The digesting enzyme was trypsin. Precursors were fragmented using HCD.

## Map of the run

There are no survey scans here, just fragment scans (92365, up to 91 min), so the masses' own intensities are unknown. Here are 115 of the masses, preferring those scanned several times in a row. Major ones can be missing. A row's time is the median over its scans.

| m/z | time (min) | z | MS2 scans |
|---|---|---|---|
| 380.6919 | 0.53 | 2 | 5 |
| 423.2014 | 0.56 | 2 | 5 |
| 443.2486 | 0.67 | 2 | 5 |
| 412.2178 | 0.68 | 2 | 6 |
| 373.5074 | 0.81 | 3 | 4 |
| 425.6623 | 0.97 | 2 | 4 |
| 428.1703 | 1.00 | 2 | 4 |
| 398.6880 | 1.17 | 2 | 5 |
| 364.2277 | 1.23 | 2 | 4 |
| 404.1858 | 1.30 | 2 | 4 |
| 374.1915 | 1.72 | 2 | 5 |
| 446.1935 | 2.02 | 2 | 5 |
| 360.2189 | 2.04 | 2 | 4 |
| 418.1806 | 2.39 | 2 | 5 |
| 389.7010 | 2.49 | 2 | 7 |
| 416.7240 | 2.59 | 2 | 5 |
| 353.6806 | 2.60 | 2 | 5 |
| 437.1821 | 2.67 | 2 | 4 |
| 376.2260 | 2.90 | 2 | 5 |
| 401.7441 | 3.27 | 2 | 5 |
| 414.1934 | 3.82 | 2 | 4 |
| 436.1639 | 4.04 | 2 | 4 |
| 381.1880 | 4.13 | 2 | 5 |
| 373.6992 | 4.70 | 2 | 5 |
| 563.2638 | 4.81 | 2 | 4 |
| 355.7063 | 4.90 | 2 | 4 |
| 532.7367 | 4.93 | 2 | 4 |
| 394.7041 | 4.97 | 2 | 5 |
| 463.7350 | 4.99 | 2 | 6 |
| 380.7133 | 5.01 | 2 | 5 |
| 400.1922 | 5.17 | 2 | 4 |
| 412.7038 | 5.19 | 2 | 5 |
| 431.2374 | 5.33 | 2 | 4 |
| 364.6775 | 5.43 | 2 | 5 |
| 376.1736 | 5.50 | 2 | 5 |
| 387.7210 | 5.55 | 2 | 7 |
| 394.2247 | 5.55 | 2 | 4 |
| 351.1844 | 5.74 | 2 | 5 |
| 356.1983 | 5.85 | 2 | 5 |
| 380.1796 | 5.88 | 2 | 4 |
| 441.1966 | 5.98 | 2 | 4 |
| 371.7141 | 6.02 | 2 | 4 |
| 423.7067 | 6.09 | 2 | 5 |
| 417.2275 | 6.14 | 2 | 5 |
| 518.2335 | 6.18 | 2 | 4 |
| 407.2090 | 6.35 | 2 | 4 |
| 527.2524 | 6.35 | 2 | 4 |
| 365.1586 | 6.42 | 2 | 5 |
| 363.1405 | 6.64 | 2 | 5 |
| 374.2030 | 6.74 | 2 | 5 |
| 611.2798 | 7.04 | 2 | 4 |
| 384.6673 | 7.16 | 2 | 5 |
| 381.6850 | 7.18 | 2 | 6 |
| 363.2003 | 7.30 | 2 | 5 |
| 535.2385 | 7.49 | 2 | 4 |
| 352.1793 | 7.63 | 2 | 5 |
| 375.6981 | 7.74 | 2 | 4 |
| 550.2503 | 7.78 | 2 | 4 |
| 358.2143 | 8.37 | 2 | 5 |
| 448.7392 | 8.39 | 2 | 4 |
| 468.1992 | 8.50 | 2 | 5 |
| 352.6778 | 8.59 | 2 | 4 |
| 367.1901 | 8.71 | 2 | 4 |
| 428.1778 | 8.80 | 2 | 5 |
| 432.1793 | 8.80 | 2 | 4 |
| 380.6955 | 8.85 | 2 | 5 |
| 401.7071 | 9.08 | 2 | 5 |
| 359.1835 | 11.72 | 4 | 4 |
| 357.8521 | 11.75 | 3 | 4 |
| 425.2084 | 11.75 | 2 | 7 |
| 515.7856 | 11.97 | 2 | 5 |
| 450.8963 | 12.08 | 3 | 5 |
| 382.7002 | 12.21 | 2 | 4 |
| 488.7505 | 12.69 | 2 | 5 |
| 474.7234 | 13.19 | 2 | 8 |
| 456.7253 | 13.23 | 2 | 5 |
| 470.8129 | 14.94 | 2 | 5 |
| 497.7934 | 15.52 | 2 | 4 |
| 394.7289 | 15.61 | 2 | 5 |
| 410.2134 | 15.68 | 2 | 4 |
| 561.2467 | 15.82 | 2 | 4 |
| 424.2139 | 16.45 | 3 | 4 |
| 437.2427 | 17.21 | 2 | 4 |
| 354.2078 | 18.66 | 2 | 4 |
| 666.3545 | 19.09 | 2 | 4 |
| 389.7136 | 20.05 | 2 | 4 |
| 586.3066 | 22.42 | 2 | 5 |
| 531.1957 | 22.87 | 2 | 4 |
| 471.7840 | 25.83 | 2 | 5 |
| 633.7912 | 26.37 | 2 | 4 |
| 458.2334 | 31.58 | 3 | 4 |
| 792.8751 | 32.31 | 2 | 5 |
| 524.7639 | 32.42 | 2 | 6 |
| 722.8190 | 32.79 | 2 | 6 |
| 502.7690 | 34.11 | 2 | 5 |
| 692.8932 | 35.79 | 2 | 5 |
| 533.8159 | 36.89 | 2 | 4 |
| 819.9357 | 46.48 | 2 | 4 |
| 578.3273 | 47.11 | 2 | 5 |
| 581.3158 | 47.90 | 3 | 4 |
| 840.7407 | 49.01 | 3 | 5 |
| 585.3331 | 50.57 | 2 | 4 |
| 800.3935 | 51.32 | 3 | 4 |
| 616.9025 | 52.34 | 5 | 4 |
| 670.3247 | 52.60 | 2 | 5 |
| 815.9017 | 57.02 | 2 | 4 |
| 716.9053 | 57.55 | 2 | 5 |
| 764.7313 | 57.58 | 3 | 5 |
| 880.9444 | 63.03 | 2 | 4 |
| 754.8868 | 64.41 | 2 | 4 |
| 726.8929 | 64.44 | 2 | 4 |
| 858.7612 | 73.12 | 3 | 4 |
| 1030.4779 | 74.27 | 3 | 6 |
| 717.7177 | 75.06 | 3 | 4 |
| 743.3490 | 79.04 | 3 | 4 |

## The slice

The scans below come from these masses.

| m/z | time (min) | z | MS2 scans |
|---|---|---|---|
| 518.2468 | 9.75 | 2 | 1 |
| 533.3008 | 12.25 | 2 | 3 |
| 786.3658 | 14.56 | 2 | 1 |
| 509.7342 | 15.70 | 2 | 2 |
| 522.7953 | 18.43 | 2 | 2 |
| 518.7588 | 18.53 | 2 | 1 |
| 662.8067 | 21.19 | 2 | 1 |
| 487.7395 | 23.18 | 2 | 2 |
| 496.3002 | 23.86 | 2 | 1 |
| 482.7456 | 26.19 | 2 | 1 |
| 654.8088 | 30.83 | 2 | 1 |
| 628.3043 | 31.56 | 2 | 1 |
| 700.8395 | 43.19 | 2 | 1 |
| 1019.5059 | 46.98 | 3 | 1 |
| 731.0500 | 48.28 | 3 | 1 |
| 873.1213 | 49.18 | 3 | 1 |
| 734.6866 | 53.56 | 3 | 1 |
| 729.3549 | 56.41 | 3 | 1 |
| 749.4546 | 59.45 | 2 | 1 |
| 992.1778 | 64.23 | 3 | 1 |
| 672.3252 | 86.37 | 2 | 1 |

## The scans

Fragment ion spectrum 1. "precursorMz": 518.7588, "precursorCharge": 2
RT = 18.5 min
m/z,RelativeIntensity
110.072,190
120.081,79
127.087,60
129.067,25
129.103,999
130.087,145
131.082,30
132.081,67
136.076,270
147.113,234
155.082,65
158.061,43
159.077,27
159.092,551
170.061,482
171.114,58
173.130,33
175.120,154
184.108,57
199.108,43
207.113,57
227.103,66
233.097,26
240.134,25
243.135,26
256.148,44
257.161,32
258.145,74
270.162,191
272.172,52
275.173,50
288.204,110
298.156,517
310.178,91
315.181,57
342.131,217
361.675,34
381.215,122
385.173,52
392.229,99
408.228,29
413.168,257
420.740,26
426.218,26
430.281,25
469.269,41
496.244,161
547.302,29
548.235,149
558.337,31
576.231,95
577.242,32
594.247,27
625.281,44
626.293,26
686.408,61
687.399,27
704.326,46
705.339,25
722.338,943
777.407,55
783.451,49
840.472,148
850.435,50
Assignments:
y1+	147.11
y2+	310.18
y3+	381.22
y4+	496.24
y5+	625.28
y6+	722.34
y6++	361.68
y7+	850.44
b2+	315.18
y1-H2O+	129.10
y1-NH3+	130.09
y6-H2O+	704.33
b2-NH3+	298.16
internal-PE-CO	199.11
internal-PE	227.10
internal-PEN(deam)	342.13
internal-PEN(deam)A	413.17
internal-PEN(deam)AY	576.23
imm Y	136.08
imm W	159.09
Proposed peptides: {"WKPEN(deam)AYK": "confident, 99%"}

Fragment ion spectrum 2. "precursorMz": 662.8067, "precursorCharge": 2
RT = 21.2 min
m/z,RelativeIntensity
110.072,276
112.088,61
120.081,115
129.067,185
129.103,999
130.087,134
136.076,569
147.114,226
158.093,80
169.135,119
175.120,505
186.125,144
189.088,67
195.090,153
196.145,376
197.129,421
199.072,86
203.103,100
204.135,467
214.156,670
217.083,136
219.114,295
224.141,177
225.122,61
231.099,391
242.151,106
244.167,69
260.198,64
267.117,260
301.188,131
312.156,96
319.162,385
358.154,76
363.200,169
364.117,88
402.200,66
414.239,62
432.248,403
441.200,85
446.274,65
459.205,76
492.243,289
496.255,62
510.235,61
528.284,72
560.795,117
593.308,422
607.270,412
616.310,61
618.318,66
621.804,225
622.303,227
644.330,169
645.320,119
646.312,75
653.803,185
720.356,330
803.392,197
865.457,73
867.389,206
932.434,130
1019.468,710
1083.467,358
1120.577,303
Assignments:
y1+	175.12
y3+	363.20
y4+	492.24
y5+	607.27
y6+	720.36
y7+	867.39
y9+	1083.47
b2+	242.15
y1-NH3+	158.09
y7-CH4SO+	803.39
y8-CH4SO+	932.43
y9-CH4SO+	1019.47
b2-H2O+	224.14
b2-NH3+	225.12
b3-NH3+	312.16
b4-NH3+	441.20
a2+	214.16
a3+	301.19
p-H2O++	653.80
internal-SEM(ox)	364.12
imm R-NH3	112.09
Proposed peptides: {"QISEM(ox)IDESTR": "confident, 99%"}

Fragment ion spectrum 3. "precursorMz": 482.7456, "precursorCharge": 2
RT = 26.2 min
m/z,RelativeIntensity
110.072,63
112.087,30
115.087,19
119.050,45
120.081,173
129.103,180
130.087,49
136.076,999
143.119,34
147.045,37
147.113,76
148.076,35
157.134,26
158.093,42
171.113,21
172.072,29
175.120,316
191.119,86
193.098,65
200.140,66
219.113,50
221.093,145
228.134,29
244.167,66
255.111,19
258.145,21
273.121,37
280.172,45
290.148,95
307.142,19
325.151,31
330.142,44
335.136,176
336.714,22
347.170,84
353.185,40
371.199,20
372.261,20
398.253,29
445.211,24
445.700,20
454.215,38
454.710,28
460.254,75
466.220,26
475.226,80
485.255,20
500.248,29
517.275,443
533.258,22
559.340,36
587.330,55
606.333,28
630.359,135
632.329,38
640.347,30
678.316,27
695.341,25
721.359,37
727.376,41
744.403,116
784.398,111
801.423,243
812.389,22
Assignments:
y1+	175.12
y2+	290.15
y3+	347.17
y4+	460.25
y5+	517.28
y6+	630.36
y7+	744.40
y8+	801.42
b2+	221.09
b3+	335.14
y1-NH3+	158.09
y2-NH3+	273.12
y3-NH3+	330.14
y5-NH3+	500.25
y7-NH3+	727.38
y8-NH3+	784.40
a2+	193.10
a3+	307.14
internal-LG-CO	143.12
internal-LG	171.11
internal-GN	172.07
internal-NL-CO	200.14
internal-NL	228.13
imm R-NH3	112.09
imm Y	136.08
Proposed peptides: {"YGNLGLGDR": "confident, 99%"}

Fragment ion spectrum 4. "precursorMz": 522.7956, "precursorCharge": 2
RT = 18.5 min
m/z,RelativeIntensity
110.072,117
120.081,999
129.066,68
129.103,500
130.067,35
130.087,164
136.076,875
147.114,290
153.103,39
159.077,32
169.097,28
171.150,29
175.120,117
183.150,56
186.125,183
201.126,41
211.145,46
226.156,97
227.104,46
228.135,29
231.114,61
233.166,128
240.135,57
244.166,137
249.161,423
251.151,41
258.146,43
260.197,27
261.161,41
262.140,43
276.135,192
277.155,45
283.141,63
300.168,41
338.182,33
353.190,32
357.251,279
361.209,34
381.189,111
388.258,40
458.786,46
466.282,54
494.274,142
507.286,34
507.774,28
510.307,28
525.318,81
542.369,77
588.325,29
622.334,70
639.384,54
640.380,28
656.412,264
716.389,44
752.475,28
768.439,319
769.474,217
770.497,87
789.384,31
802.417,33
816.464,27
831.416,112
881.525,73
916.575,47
Assignments:
y1+	147.11
y3+	388.26
y4+	525.32
y7+	768.44
y8+	881.53
b2+	277.16
y1-H2O+	129.10
y1-NH3+	130.09
y2-NH3+	258.15
a2+	249.16
internal-GSVH	381.19
imm H	110.07
imm Y	136.08
Proposed peptides: {"YLGSVHLQK": "confident, 99%"}

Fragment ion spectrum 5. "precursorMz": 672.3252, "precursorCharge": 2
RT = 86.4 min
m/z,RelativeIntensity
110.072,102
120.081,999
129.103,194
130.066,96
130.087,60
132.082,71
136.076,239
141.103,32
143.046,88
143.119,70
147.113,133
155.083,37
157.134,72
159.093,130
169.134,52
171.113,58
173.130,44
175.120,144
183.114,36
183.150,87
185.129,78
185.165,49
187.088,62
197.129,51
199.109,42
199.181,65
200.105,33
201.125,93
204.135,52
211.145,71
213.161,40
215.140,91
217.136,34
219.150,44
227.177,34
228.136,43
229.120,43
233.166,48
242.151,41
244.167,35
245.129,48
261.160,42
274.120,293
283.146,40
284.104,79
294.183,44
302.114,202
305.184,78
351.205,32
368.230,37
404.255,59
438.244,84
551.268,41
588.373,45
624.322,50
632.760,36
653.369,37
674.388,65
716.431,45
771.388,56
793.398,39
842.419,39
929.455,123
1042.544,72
Assignments:
y1+	147.11
y2+	294.18
y3+	351.21
y4+	438.24
y5+	624.32
y6+	771.39
y7+	842.42
y8+	929.46
y9+	1042.54
b2+	302.11
y1-H2O+	129.10
y1-NH3+	130.09
b2-H2O+	284.10
a2+	274.12
internal-LS-CO	173.13
internal-LS-H2O	183.11
internal-LS	201.13
imm F	120.08
imm W	159.09
Proposed peptides: {"DWLSAFWSGFK": "confident, 99%"}

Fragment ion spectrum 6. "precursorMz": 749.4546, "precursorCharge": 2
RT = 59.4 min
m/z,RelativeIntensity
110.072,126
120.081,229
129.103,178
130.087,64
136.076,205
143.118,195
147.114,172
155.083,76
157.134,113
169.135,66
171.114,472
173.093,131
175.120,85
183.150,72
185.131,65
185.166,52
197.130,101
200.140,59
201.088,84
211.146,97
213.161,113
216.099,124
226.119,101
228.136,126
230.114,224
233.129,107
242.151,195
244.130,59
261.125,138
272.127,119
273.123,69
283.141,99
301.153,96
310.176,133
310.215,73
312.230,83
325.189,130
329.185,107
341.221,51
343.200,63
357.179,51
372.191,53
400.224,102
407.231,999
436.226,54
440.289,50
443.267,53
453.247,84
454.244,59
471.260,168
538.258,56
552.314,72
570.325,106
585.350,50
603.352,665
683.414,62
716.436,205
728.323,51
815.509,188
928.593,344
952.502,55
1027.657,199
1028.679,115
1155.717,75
Assignments:
y1+	147.11
y2+	310.18
y3+	407.23
y5+	603.35
y6+	716.44
y7+	815.51
y8+	928.59
y9+	1027.66
y10+	1155.72
b2+	171.11
b3+	242.15
b4+	343.20
b5+	471.26
b6+	570.33
b7+	683.41
y1-H2O+	129.10
y1-NH3+	130.09
b4-H2O+	325.19
b5-H2O+	453.25
b6-H2O+	552.31
a2+	143.12
a5+	443.27
internal-AT-H2O	155.08
internal-PV-CO	169.14
internal-AT	173.09
internal-IP-CO	183.15
internal-VI-CO	185.17
internal-PV	197.13
internal-QV-CO	200.14
internal-IP	211.15
internal-VI	213.16
internal-AAT-H2O	226.12
internal-QV	228.14
internal-TQ	230.11
internal-PY-CO	233.13
internal-AAT	244.13
internal-PY	261.13
internal-ATQ-H2O	283.14
internal-ATQ	301.15
internal-VIP	310.22
internal-VIV	312.23
internal-TQV	329.19
internal-QVI	341.22
internal-AATQ	372.19
internal-ATQV	400.22
internal-QVIV	440.29
imm Y	136.08
Proposed peptides: {"VAATQVIVIPVPYK": "confident, 99%"}

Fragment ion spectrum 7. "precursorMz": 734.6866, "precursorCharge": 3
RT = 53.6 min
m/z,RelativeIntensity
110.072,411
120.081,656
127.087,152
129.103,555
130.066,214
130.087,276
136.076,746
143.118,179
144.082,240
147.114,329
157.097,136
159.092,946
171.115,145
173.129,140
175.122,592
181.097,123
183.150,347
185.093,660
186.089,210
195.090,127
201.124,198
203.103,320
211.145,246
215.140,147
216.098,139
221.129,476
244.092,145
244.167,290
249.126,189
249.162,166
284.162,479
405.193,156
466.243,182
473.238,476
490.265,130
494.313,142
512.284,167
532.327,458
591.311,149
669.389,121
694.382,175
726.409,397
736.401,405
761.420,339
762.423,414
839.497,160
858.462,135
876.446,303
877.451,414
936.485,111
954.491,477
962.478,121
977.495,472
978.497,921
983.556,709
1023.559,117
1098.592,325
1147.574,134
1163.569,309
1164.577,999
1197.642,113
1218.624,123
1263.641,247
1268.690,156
Assignments:
y1+	175.12
y4+	532.33
y5+	669.39
y6+	726.41
y7+	839.50
y9+	1098.59
y10+	1197.64
y11+	1268.69
b3+	216.10
imm H	110.07
imm F	120.08
imm W	159.09
Proposed peptides: {"AGSM(ox)DNGDGIAVGW(ox)LGHPIFR": "possible, 40%"}

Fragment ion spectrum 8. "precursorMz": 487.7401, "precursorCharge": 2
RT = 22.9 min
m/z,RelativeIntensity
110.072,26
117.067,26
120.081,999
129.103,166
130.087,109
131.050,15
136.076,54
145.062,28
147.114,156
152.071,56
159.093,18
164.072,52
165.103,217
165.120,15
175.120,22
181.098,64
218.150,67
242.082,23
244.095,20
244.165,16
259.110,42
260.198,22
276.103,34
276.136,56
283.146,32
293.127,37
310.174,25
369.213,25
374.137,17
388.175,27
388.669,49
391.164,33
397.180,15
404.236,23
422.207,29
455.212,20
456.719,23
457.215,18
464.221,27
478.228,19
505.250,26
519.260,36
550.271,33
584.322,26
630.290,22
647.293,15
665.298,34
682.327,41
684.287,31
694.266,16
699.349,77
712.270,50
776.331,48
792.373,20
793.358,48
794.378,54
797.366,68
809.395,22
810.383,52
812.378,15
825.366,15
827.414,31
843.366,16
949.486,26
Assignments:
y1+	147.11
y5+	584.32
y6+	699.35
b2+	276.14
b3+	391.16
b4+	519.26
y1-H2O+	129.10
y1-NH3+	130.09
y6-NH3+	682.33
b2-NH3+	259.11
b3-NH3+	374.14
imm H	110.07
Proposed peptides: {"KM(ox)DKGDHK": "unlikely, 35%", "QFDHDKGK": "unlikely, 10%", "YGRSNSYK": "unlikely, 10%"}

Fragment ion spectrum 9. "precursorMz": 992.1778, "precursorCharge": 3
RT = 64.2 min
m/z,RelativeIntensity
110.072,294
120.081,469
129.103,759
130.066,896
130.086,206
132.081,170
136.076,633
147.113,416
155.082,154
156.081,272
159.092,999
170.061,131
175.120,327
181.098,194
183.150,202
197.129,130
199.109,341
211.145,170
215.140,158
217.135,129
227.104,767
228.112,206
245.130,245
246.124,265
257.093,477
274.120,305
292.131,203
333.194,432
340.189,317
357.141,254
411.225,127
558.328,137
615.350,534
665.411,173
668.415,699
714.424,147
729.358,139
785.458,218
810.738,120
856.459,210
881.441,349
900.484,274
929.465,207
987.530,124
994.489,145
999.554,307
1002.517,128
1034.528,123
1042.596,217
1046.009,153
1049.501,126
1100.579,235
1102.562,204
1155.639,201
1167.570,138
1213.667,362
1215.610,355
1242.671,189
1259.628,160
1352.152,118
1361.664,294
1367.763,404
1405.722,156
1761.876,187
Assignments:
y1+	147.11
y5+	558.33
y6+	615.35
y7+	714.42
y8+	785.46
y9+	900.48
y10+	999.55
y12+	1155.64
y13+	1242.67
y18+	1761.88
y18++	881.44
b2+	292.13
b7+	856.46
b9+	1100.58
b10+	1213.67
y1-H2O+	129.10
y1-NH3+	130.09
y19-NH3++	929.47
y20-H2O++	1002.52
b2-H2O+	274.12
internal-PGSD	357.14
imm F	120.08
imm Y	136.08
Proposed peptides: {"YQEKPPLPFIPGSDYSGVVDAVGPNVTK": "confident, 99%"}

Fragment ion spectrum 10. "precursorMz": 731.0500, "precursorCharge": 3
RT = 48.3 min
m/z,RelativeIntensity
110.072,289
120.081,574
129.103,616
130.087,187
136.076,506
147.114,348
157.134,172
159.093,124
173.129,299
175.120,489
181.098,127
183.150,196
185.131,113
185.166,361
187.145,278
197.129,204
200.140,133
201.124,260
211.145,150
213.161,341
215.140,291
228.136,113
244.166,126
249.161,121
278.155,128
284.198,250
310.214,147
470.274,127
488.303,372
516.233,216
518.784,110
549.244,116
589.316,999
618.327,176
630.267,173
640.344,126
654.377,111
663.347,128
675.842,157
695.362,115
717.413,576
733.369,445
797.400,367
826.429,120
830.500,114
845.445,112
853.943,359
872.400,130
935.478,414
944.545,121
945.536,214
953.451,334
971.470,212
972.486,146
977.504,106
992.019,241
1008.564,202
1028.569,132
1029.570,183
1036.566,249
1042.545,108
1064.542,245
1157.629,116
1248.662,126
Assignments:
y1+	147.11
y5+	640.34
y6+	826.43
y8+	1036.57
y8++	518.78
b4+	549.24
b7+	872.40
b8+	971.47
y1-H2O+	129.10
y1-NH3+	130.09
b8-H2O+	953.45
imm H	110.07
imm F	120.08
imm Y	136.08
imm W	159.09
Proposed peptides: {"FTHYPPEVIAPLWHENLK": "probable, 90%"}
Another precursor seems to contribute: LVAISNSISFANPK [z=2] - b2+ 213.16, y2+ 244.17, b3+ 284.20, y6+ 663.35, y9+ 977.50, y10+ 1064.54, y12+ 1248.66

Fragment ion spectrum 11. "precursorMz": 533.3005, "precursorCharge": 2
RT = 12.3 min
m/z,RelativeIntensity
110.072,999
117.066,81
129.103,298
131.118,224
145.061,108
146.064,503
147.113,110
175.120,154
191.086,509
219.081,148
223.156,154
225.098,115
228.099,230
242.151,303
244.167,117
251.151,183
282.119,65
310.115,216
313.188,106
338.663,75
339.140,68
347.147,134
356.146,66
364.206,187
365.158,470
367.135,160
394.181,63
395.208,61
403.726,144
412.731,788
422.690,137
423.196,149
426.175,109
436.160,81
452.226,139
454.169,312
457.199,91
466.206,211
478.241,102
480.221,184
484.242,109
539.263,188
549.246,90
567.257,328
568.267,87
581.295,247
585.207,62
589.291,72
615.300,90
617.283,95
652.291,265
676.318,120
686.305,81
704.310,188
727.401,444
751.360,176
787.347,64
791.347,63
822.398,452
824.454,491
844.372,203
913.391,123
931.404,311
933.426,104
Assignments:
y1+	147.11
y2+	244.17
y6+	727.40
y6++	364.21
y7+	824.45
y7++	412.73
b3+	242.15
y1-H2O+	129.10
y7-H2O++	403.73
internal-PEE	356.15
internal-PEEK	484.24
internal-PPEEK	581.30
Proposed peptides: {"AGLPPEEKPK": "possible, 40%"}

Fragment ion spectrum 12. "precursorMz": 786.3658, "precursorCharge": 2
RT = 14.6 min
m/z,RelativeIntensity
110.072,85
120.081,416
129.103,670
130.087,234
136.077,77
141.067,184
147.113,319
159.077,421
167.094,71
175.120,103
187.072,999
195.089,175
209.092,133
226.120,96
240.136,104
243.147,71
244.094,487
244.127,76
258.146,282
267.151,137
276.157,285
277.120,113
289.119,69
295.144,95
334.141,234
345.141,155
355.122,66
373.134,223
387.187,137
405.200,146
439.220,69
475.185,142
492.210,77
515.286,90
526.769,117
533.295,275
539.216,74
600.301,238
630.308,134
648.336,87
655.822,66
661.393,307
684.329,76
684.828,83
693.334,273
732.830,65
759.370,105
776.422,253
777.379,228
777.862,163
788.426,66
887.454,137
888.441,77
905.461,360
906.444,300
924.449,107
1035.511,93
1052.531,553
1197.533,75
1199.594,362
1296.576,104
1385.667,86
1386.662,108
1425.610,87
Assignments:
y1+	147.11
y2+	276.16
y3+	405.20
y4+	533.30
y5+	661.39
y6+	776.42
y7+	905.46
y8+	1052.53
y8++	526.77
y9+	1199.59
y9++	600.30
y11+	1385.67
y11++	693.33
b2+	187.07
b3+	244.09
b4+	373.13
b11+	1296.58
b12+	1425.61
y1-H2O+	129.10
y1-NH3+	130.09
y2-H2O+	258.15
y3-H2O+	387.19
y4-H2O+	515.29
y7-H2O+	887.45
y7-NH3+	888.44
y8-NH3+	1035.51
y10-H2O++	655.82
y11-H2O++	684.33
y11-NH3++	684.83
b4-H2O+	355.12
a2+	159.08
a4+	345.14
p-NH3++	777.86
internal-FF-CO	267.15
internal-EF	277.12
internal-FF	295.14
internal-GEF	334.14
internal-FFED	539.22
imm F	120.08
y11+ iso1	1386.66
Proposed peptides: {"GEGEFFEDKKEEK": "confident, 99%"}

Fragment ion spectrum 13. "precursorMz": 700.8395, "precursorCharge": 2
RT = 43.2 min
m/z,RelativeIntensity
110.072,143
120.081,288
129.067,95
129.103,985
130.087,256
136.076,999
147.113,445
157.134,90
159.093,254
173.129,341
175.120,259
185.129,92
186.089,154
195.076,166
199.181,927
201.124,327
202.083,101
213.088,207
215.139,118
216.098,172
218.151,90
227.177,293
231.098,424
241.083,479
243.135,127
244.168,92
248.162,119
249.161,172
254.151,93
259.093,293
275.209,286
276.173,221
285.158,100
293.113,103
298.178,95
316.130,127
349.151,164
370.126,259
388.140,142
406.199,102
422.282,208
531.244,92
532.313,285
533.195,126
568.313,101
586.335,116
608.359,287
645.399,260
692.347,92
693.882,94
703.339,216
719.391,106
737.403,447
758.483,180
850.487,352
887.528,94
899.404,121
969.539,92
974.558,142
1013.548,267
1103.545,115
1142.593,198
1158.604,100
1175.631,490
Assignments:
y1+	147.11
y2+	275.21
y3+	422.28
y4+	608.36
y5+	737.40
y6+	850.49
y7+	1013.55
y8+	1142.59
b2+	259.09
b3+	388.14
y1-H2O+	129.10
y1-NH3+	130.09
y5-H2O+	719.39
b2-H2O+	241.08
b3-H2O+	370.13
b4-H2O+	533.20
a2+	231.10
internal-IE-CO	215.14
internal-IE	243.14
internal-FK	276.17
internal-EY	293.11
internal-EW	316.13
internal-EYI	406.20
imm F	120.08
imm Y	136.08
imm W	159.09
Proposed peptides: {"EEEYIEWFKK": "confident, 99%"}
Another precursor seems to contribute: IISNSEIIGNITK [z=2] - b2+ 227.18, y2+ 248.16, y5+ 532.31, y6+ 645.40, y7+ 758.48, y8+ 887.53, y9+ 974.56, y11+ 1175.63

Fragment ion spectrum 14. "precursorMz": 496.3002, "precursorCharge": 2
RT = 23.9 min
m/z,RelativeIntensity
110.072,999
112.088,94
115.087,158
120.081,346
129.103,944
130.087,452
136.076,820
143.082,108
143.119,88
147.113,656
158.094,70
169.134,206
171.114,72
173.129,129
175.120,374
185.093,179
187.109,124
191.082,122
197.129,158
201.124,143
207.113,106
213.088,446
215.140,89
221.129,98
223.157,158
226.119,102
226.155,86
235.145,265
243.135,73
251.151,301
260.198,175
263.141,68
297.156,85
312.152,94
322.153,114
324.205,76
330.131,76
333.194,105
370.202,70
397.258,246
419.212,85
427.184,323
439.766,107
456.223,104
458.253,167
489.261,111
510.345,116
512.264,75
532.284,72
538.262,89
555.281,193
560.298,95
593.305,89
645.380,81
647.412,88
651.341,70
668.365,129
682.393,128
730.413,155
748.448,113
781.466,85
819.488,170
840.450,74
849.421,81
Assignments:
y1+	147.11
y4+	456.22
y6+	682.39
y7+	781.47
y8++	439.77
y1-H2O+	129.10
y1-NH3+	130.09
imm H	110.07
Proposed peptides: {"IPVLIHGDK": "possible, 60%", "IPVLIHDGK": "unlikely, 15%"}

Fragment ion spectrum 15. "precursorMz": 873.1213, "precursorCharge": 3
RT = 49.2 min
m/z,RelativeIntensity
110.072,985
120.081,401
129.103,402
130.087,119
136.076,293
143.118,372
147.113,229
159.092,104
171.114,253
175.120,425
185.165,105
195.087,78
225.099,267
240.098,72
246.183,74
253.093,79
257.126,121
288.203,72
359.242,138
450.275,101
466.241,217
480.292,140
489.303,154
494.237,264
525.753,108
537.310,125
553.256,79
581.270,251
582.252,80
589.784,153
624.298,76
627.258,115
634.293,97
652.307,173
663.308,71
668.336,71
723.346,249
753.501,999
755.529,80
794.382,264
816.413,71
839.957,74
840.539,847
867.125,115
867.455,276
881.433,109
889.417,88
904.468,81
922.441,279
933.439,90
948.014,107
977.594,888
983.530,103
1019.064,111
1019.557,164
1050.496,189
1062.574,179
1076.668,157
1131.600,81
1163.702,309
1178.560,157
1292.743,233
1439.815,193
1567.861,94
Assignments:
y1+	175.12
y2+	288.20
y3+	359.24
y7+	753.50
y8+	840.54
y9+	977.59
y9++	489.30
y10+	1076.67
y11+	1163.70
y12+	1292.74
y13+	1439.82
y14+	1567.86
y17++	948.01
y18++	983.53
y20++	1062.57
b2+	171.11
b5+	494.24
b6+	581.27
b7+	652.31
b8+	723.35
b9+	794.38
b10+	922.44
b11+	1050.50
b11++	525.75
b12+	1178.56
b12++	589.78
b17++	889.42
y9-H2O++	480.29
y15-NH3++	839.96
b7-H2O+	634.29
a2+	143.12
a5+	466.24
p-H2O+++	867.13
p-NH3+++	867.46
internal-HS	225.10
internal-DH	253.09
internal-QQ	257.13
imm H	110.07
imm F	120.08
Proposed peptides: {"GIADHSAAAQQQFESVHSPLALALR": "confident, 99%"}

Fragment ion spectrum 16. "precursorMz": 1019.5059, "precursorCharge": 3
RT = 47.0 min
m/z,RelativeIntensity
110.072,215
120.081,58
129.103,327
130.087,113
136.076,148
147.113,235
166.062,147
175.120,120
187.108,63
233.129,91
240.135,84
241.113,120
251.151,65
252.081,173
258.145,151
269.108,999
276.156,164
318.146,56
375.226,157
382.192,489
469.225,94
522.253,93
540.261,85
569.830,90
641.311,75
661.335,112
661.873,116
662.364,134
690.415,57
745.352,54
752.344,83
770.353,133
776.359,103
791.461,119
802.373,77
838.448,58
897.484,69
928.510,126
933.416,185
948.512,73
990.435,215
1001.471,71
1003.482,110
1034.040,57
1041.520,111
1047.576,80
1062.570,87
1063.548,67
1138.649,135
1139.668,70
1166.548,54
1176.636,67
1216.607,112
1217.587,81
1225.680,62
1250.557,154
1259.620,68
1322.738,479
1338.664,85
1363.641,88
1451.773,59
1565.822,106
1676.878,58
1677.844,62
Assignments:
y1+	147.11
y2+	276.16
y3+	375.23
y7+	791.46
y8+	928.51
y10+	1138.65
y10++	569.83
y11+	1225.68
y12+	1322.74
y12++	661.87
y13+	1451.77
y14+	1565.82
y18++	1034.04
b2+	269.11
b3+	382.19
b4+	469.23
b5+	540.26
b6+	641.31
b7+	770.35
b8+	933.42
b9+	990.44
b11+	1250.56
b12+	1363.64
y1-H2O+	129.10
y1-NH3+	130.09
y2-H2O+	258.15
b5-H2O+	522.25
b7-H2O+	752.34
a2+	241.11
internal-HL	251.15
internal-YGP	318.15
internal-PYLQNE	745.35
imm H	110.07
imm Y	136.08
Proposed peptides: {"MHLSATEYGPYLQNEPSPLHTTTIVEK": "confident, 99%"}

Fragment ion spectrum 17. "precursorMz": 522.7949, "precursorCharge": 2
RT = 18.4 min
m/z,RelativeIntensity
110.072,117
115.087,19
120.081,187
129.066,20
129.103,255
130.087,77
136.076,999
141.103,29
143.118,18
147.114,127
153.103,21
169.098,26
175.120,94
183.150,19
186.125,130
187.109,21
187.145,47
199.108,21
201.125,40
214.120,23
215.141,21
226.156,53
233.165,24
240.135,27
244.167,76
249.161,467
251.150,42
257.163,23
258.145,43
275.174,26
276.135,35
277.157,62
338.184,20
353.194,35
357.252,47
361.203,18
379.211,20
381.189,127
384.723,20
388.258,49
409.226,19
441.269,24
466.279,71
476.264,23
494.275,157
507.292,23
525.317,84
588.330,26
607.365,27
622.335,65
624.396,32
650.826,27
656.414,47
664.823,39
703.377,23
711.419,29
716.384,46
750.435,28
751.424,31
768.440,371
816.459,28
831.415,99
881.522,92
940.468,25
Same precursor as scan 4 and at about the same time. Shared peaks include that scan's b2+, y1+, y3+, y4+, y7+ and y8+.
Assignments:
y1+	147.11
y2+	275.17
y3+	388.26
y4+	525.32
y6+	711.42
y7+	768.44
y7++	384.72
y8+	881.52
y8++	441.27
b2+	277.16
y1-H2O+	129.10
y1-NH3+	130.09
y2-H2O+	257.16
y2-NH3+	258.15
y5-NH3+	607.37
y7-H2O+	750.44
a2+	249.16
internal-SV-H2O	169.10
internal-SV	187.11
internal-HL	251.15
internal-HLQ	379.21
internal-GSVH	381.19
imm H	110.07
imm Y	136.08
Proposed peptides: {"YLGSVHLQK": "confident, 99%"}

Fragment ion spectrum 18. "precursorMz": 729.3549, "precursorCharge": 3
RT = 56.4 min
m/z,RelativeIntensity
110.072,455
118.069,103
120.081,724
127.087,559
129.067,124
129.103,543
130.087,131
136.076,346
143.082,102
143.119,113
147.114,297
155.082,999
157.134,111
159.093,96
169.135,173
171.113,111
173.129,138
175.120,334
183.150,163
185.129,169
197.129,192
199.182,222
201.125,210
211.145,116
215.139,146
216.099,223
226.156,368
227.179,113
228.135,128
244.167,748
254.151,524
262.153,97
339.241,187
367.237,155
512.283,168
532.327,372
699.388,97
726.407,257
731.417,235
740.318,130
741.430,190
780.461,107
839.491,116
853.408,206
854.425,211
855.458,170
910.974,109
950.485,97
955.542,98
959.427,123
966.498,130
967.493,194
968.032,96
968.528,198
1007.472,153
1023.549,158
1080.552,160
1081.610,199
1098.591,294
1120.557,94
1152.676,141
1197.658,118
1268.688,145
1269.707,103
Assignments:
y1+	175.12
y4+	532.33
y6+	726.41
y7+	839.49
y9+	1098.59
y10+	1197.66
y11+	1268.69
b2+	129.07
b3+	216.10
internal-AVG	228.14
imm H	110.07
imm F	120.08
imm W	159.09
Proposed peptides: {"AGSMDNGDGIAVGW(ox)LGHPIFR": "possible, 40%"}

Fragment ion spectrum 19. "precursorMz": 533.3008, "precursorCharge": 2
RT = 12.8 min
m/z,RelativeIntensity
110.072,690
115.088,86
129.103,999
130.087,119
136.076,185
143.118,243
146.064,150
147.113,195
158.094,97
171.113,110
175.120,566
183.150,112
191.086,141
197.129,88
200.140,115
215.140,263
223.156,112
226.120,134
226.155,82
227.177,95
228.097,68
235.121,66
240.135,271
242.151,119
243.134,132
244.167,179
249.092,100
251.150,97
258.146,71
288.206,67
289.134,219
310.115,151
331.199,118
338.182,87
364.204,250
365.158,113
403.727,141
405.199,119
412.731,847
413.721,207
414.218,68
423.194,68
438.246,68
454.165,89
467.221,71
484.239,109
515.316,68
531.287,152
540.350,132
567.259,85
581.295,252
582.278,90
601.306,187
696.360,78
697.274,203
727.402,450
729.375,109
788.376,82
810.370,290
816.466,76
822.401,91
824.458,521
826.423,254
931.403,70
Assignments:
y1+	147.11
y2+	244.17
y6+	727.40
y6++	364.20
y7+	824.46
y7++	412.73
b3+	242.15
y1-H2O+	129.10
y1-NH3+	130.09
y2-H2O+	226.16
y7-H2O++	403.73
internal-PEEK	484.24
internal-PPEEK	581.30
Proposed peptides: {"AGLPPEEKPK": "likely, 65%"}

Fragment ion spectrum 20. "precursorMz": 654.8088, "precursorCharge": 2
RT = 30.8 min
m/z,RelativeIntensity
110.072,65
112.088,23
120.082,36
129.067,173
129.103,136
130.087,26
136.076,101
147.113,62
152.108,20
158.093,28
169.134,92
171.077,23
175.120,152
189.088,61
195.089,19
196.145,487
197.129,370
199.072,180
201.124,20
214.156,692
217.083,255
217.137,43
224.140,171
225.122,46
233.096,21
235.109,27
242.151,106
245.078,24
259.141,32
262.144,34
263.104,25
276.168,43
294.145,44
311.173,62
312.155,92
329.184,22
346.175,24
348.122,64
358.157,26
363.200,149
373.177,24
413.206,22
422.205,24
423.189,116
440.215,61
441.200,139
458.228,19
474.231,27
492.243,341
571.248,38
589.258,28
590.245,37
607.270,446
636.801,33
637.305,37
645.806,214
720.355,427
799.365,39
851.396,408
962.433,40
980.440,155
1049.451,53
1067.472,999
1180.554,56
Relative to scan 2, the neutral mass is about 16.00 Da lighter. Recurring here: scan 2's b2+, y1+, y3+, y4+, y5+ and y6+. Moved by the same mass: scan 2's y7+ to 851.40, y9+ to 1067.47.
Assignments:
y1+	175.12
y2+	276.17
y3+	363.20
y4+	492.24
y5+	607.27
y6+	720.36
y7+	851.40
y8+	980.44
y9+	1067.47
y10+	1180.55
b2+	242.15
b3+	329.18
b4+	458.23
y1-NH3+	158.09
y2-NH3+	259.14
y3-NH3+	346.18
y4-H2O+	474.23
y5-NH3+	590.25
y8-H2O+	962.43
b2-H2O+	224.14
b2-NH3+	225.12
b3-H2O+	311.17
b3-NH3+	312.16
b4-H2O+	440.22
b4-NH3+	441.20
b7-H2O+	799.37
a2+	214.16
p-H2O++	645.81
internal-ST-H2O	171.08
internal-ST	189.09
internal-SE-H2O	199.07
internal-IS	201.12
internal-SE	217.08
internal-DE	245.08
internal-SEM	348.12
imm R-NH3	112.09
Proposed peptides: {"QISEMIDESTR": "confident, 99%"}

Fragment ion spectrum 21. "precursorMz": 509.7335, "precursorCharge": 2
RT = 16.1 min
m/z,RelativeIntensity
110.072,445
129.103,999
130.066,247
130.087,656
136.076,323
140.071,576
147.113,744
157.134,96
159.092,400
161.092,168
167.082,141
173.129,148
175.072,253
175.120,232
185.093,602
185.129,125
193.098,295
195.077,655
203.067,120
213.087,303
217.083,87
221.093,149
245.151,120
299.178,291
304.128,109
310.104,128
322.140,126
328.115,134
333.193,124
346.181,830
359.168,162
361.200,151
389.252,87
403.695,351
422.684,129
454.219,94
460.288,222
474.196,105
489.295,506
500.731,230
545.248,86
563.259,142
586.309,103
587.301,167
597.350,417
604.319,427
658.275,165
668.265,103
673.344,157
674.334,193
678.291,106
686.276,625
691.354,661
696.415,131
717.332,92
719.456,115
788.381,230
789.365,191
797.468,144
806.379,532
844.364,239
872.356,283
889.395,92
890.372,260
Assignments:
y1+	147.11
y2+	333.19
y3+	489.30
y4+	604.32
y5+	691.35
y5++	346.18
y6+	806.38
y6++	403.70
y7++	454.22
b2+	213.09
b3+	328.12
b6+	686.28
b7+	872.36
y1-H2O+	129.10
y1-NH3+	130.09
y4-H2O+	586.31
y4-NH3+	587.30
y5-H2O+	673.34
y5-NH3+	674.33
b2-H2O+	195.08
b3-H2O+	310.10
b6-H2O+	668.27
a2+	185.09
a7+	844.36
p-H2O++	500.73
internal-DS-CO	175.07
internal-DS	203.07
internal-TD	217.08
internal-SDR	359.17
internal-DSDR	474.20
internal-SDRW	545.25
imm W	159.09
Proposed peptides: {"(pyro)-QTDSDRWK": "confident, 99%"}

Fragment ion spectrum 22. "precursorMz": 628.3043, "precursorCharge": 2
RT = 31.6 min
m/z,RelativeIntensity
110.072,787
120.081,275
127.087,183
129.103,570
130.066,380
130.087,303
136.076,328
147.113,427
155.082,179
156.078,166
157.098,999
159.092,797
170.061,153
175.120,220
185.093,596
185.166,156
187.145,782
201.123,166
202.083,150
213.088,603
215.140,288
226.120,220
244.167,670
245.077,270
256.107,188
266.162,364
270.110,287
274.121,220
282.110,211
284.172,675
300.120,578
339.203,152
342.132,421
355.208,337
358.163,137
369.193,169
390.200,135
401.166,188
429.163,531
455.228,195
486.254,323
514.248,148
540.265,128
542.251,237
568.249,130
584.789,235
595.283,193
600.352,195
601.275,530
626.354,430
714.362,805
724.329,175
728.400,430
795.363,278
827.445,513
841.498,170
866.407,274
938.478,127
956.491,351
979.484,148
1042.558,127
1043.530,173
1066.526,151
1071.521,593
Assignments:
y1+	147.11
y2+	284.17
y3+	355.21
y4+	486.25
y5+	601.28
y6+	714.36
y7+	827.45
y8+	956.49
y9+	1071.52
y10++	584.79
b2+	185.09
b3+	300.12
b4+	429.16
b5+	542.25
y1-H2O+	129.10
y1-NH3+	130.09
y2-H2O+	266.16
y8-H2O+	938.48
b3-H2O+	282.11
a2+	157.10
a4+	401.17
internal-PD	213.09
internal-DE	245.08
internal-PDE	342.13
internal-DEL	358.16
imm H	110.07
Proposed peptides: {"SPDELIDMAHK": "confident, 99%"}

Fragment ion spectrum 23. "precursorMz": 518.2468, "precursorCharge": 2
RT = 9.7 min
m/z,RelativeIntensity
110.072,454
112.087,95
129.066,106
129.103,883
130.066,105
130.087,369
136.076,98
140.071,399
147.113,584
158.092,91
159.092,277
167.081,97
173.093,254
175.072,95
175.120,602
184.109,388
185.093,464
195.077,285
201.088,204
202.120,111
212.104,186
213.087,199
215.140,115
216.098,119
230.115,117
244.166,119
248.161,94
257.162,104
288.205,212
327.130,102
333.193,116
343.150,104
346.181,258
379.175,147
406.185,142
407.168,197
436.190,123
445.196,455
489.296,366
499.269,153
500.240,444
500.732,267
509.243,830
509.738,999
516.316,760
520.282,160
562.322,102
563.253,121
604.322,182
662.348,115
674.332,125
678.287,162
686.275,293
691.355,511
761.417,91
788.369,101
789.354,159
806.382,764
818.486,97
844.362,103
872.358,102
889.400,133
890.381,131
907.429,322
Against scan 21, the neutral mass is about 17.03 Da heavier. The peaks in common include scan 21's y1+, y2+, y3+, y4+, y5+, y5++ and y6+. Shifted by that mass: scan 21's b2+ to 230.12.
Assignments:
y1+	147.11
y2+	333.19
y3+	489.30
y4+	604.32
y5+	691.36
y5++	346.18
y6+	806.38
y7+	907.43
b2+	230.12
b7++	445.20
y1-H2O+	129.10
y1-NH3+	130.09
y5-NH3+	674.33
y6-H2O+	788.37
y6-NH3+	789.35
b2-H2O+	212.10
b2-NH3+	213.09
b3-H2O+	327.13
b6-NH3+	686.28
b6-H2O++	343.15
b7-NH3+	872.36
b7-H2O++	436.19
a2+	202.12
p-H2O++	509.24
p-NH3++	509.74
imm R-NH3	112.09
imm W	159.09
Proposed peptides: {"QTDSDRWK": "confident, 99%"}

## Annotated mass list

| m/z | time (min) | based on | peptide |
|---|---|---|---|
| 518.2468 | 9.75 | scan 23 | QTDSDRWK |
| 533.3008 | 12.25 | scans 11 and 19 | AGLPPEEKPK (uncertain) |
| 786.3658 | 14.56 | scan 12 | GEGEFFEDKKEEK |
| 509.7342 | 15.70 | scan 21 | (pyro)-QTDSDRWK |
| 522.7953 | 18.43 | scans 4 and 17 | YLGSVHLQK |
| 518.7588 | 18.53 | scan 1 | WKPEN(deam)AYK |
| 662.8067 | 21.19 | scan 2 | QISEM(ox)IDESTR |
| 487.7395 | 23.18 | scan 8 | KM(ox)DKGDHK (only a guess) |
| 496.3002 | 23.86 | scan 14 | IPVLIHGDK (uncertain) |
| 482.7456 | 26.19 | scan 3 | YGNLGLGDR |
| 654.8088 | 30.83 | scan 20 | QISEMIDESTR |
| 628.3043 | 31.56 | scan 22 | SPDELIDMAHK |
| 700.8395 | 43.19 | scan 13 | EEEYIEWFKK |
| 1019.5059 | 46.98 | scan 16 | MHLSATEYGPYLQNEPSPLHTTTIVEK |
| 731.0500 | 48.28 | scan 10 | FTHYPPEVIAPLWHENLK |
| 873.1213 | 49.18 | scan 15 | GIADHSAAAQQQFESVHSPLALALR |
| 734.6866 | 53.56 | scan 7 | AGSM(ox)DNGDGIAVGW(ox)LGHPIFR (only a guess) |
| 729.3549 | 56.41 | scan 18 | AGSMDNGDGIAVGW(ox)LGHPIFR (only a guess) |
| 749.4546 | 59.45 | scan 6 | VAATQVIVIPVPYK |
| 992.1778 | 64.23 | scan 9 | YQEKPPLPFIPGSDYSGVVDAVGPNVTK |
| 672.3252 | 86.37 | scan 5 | DWLSAFWSGFK |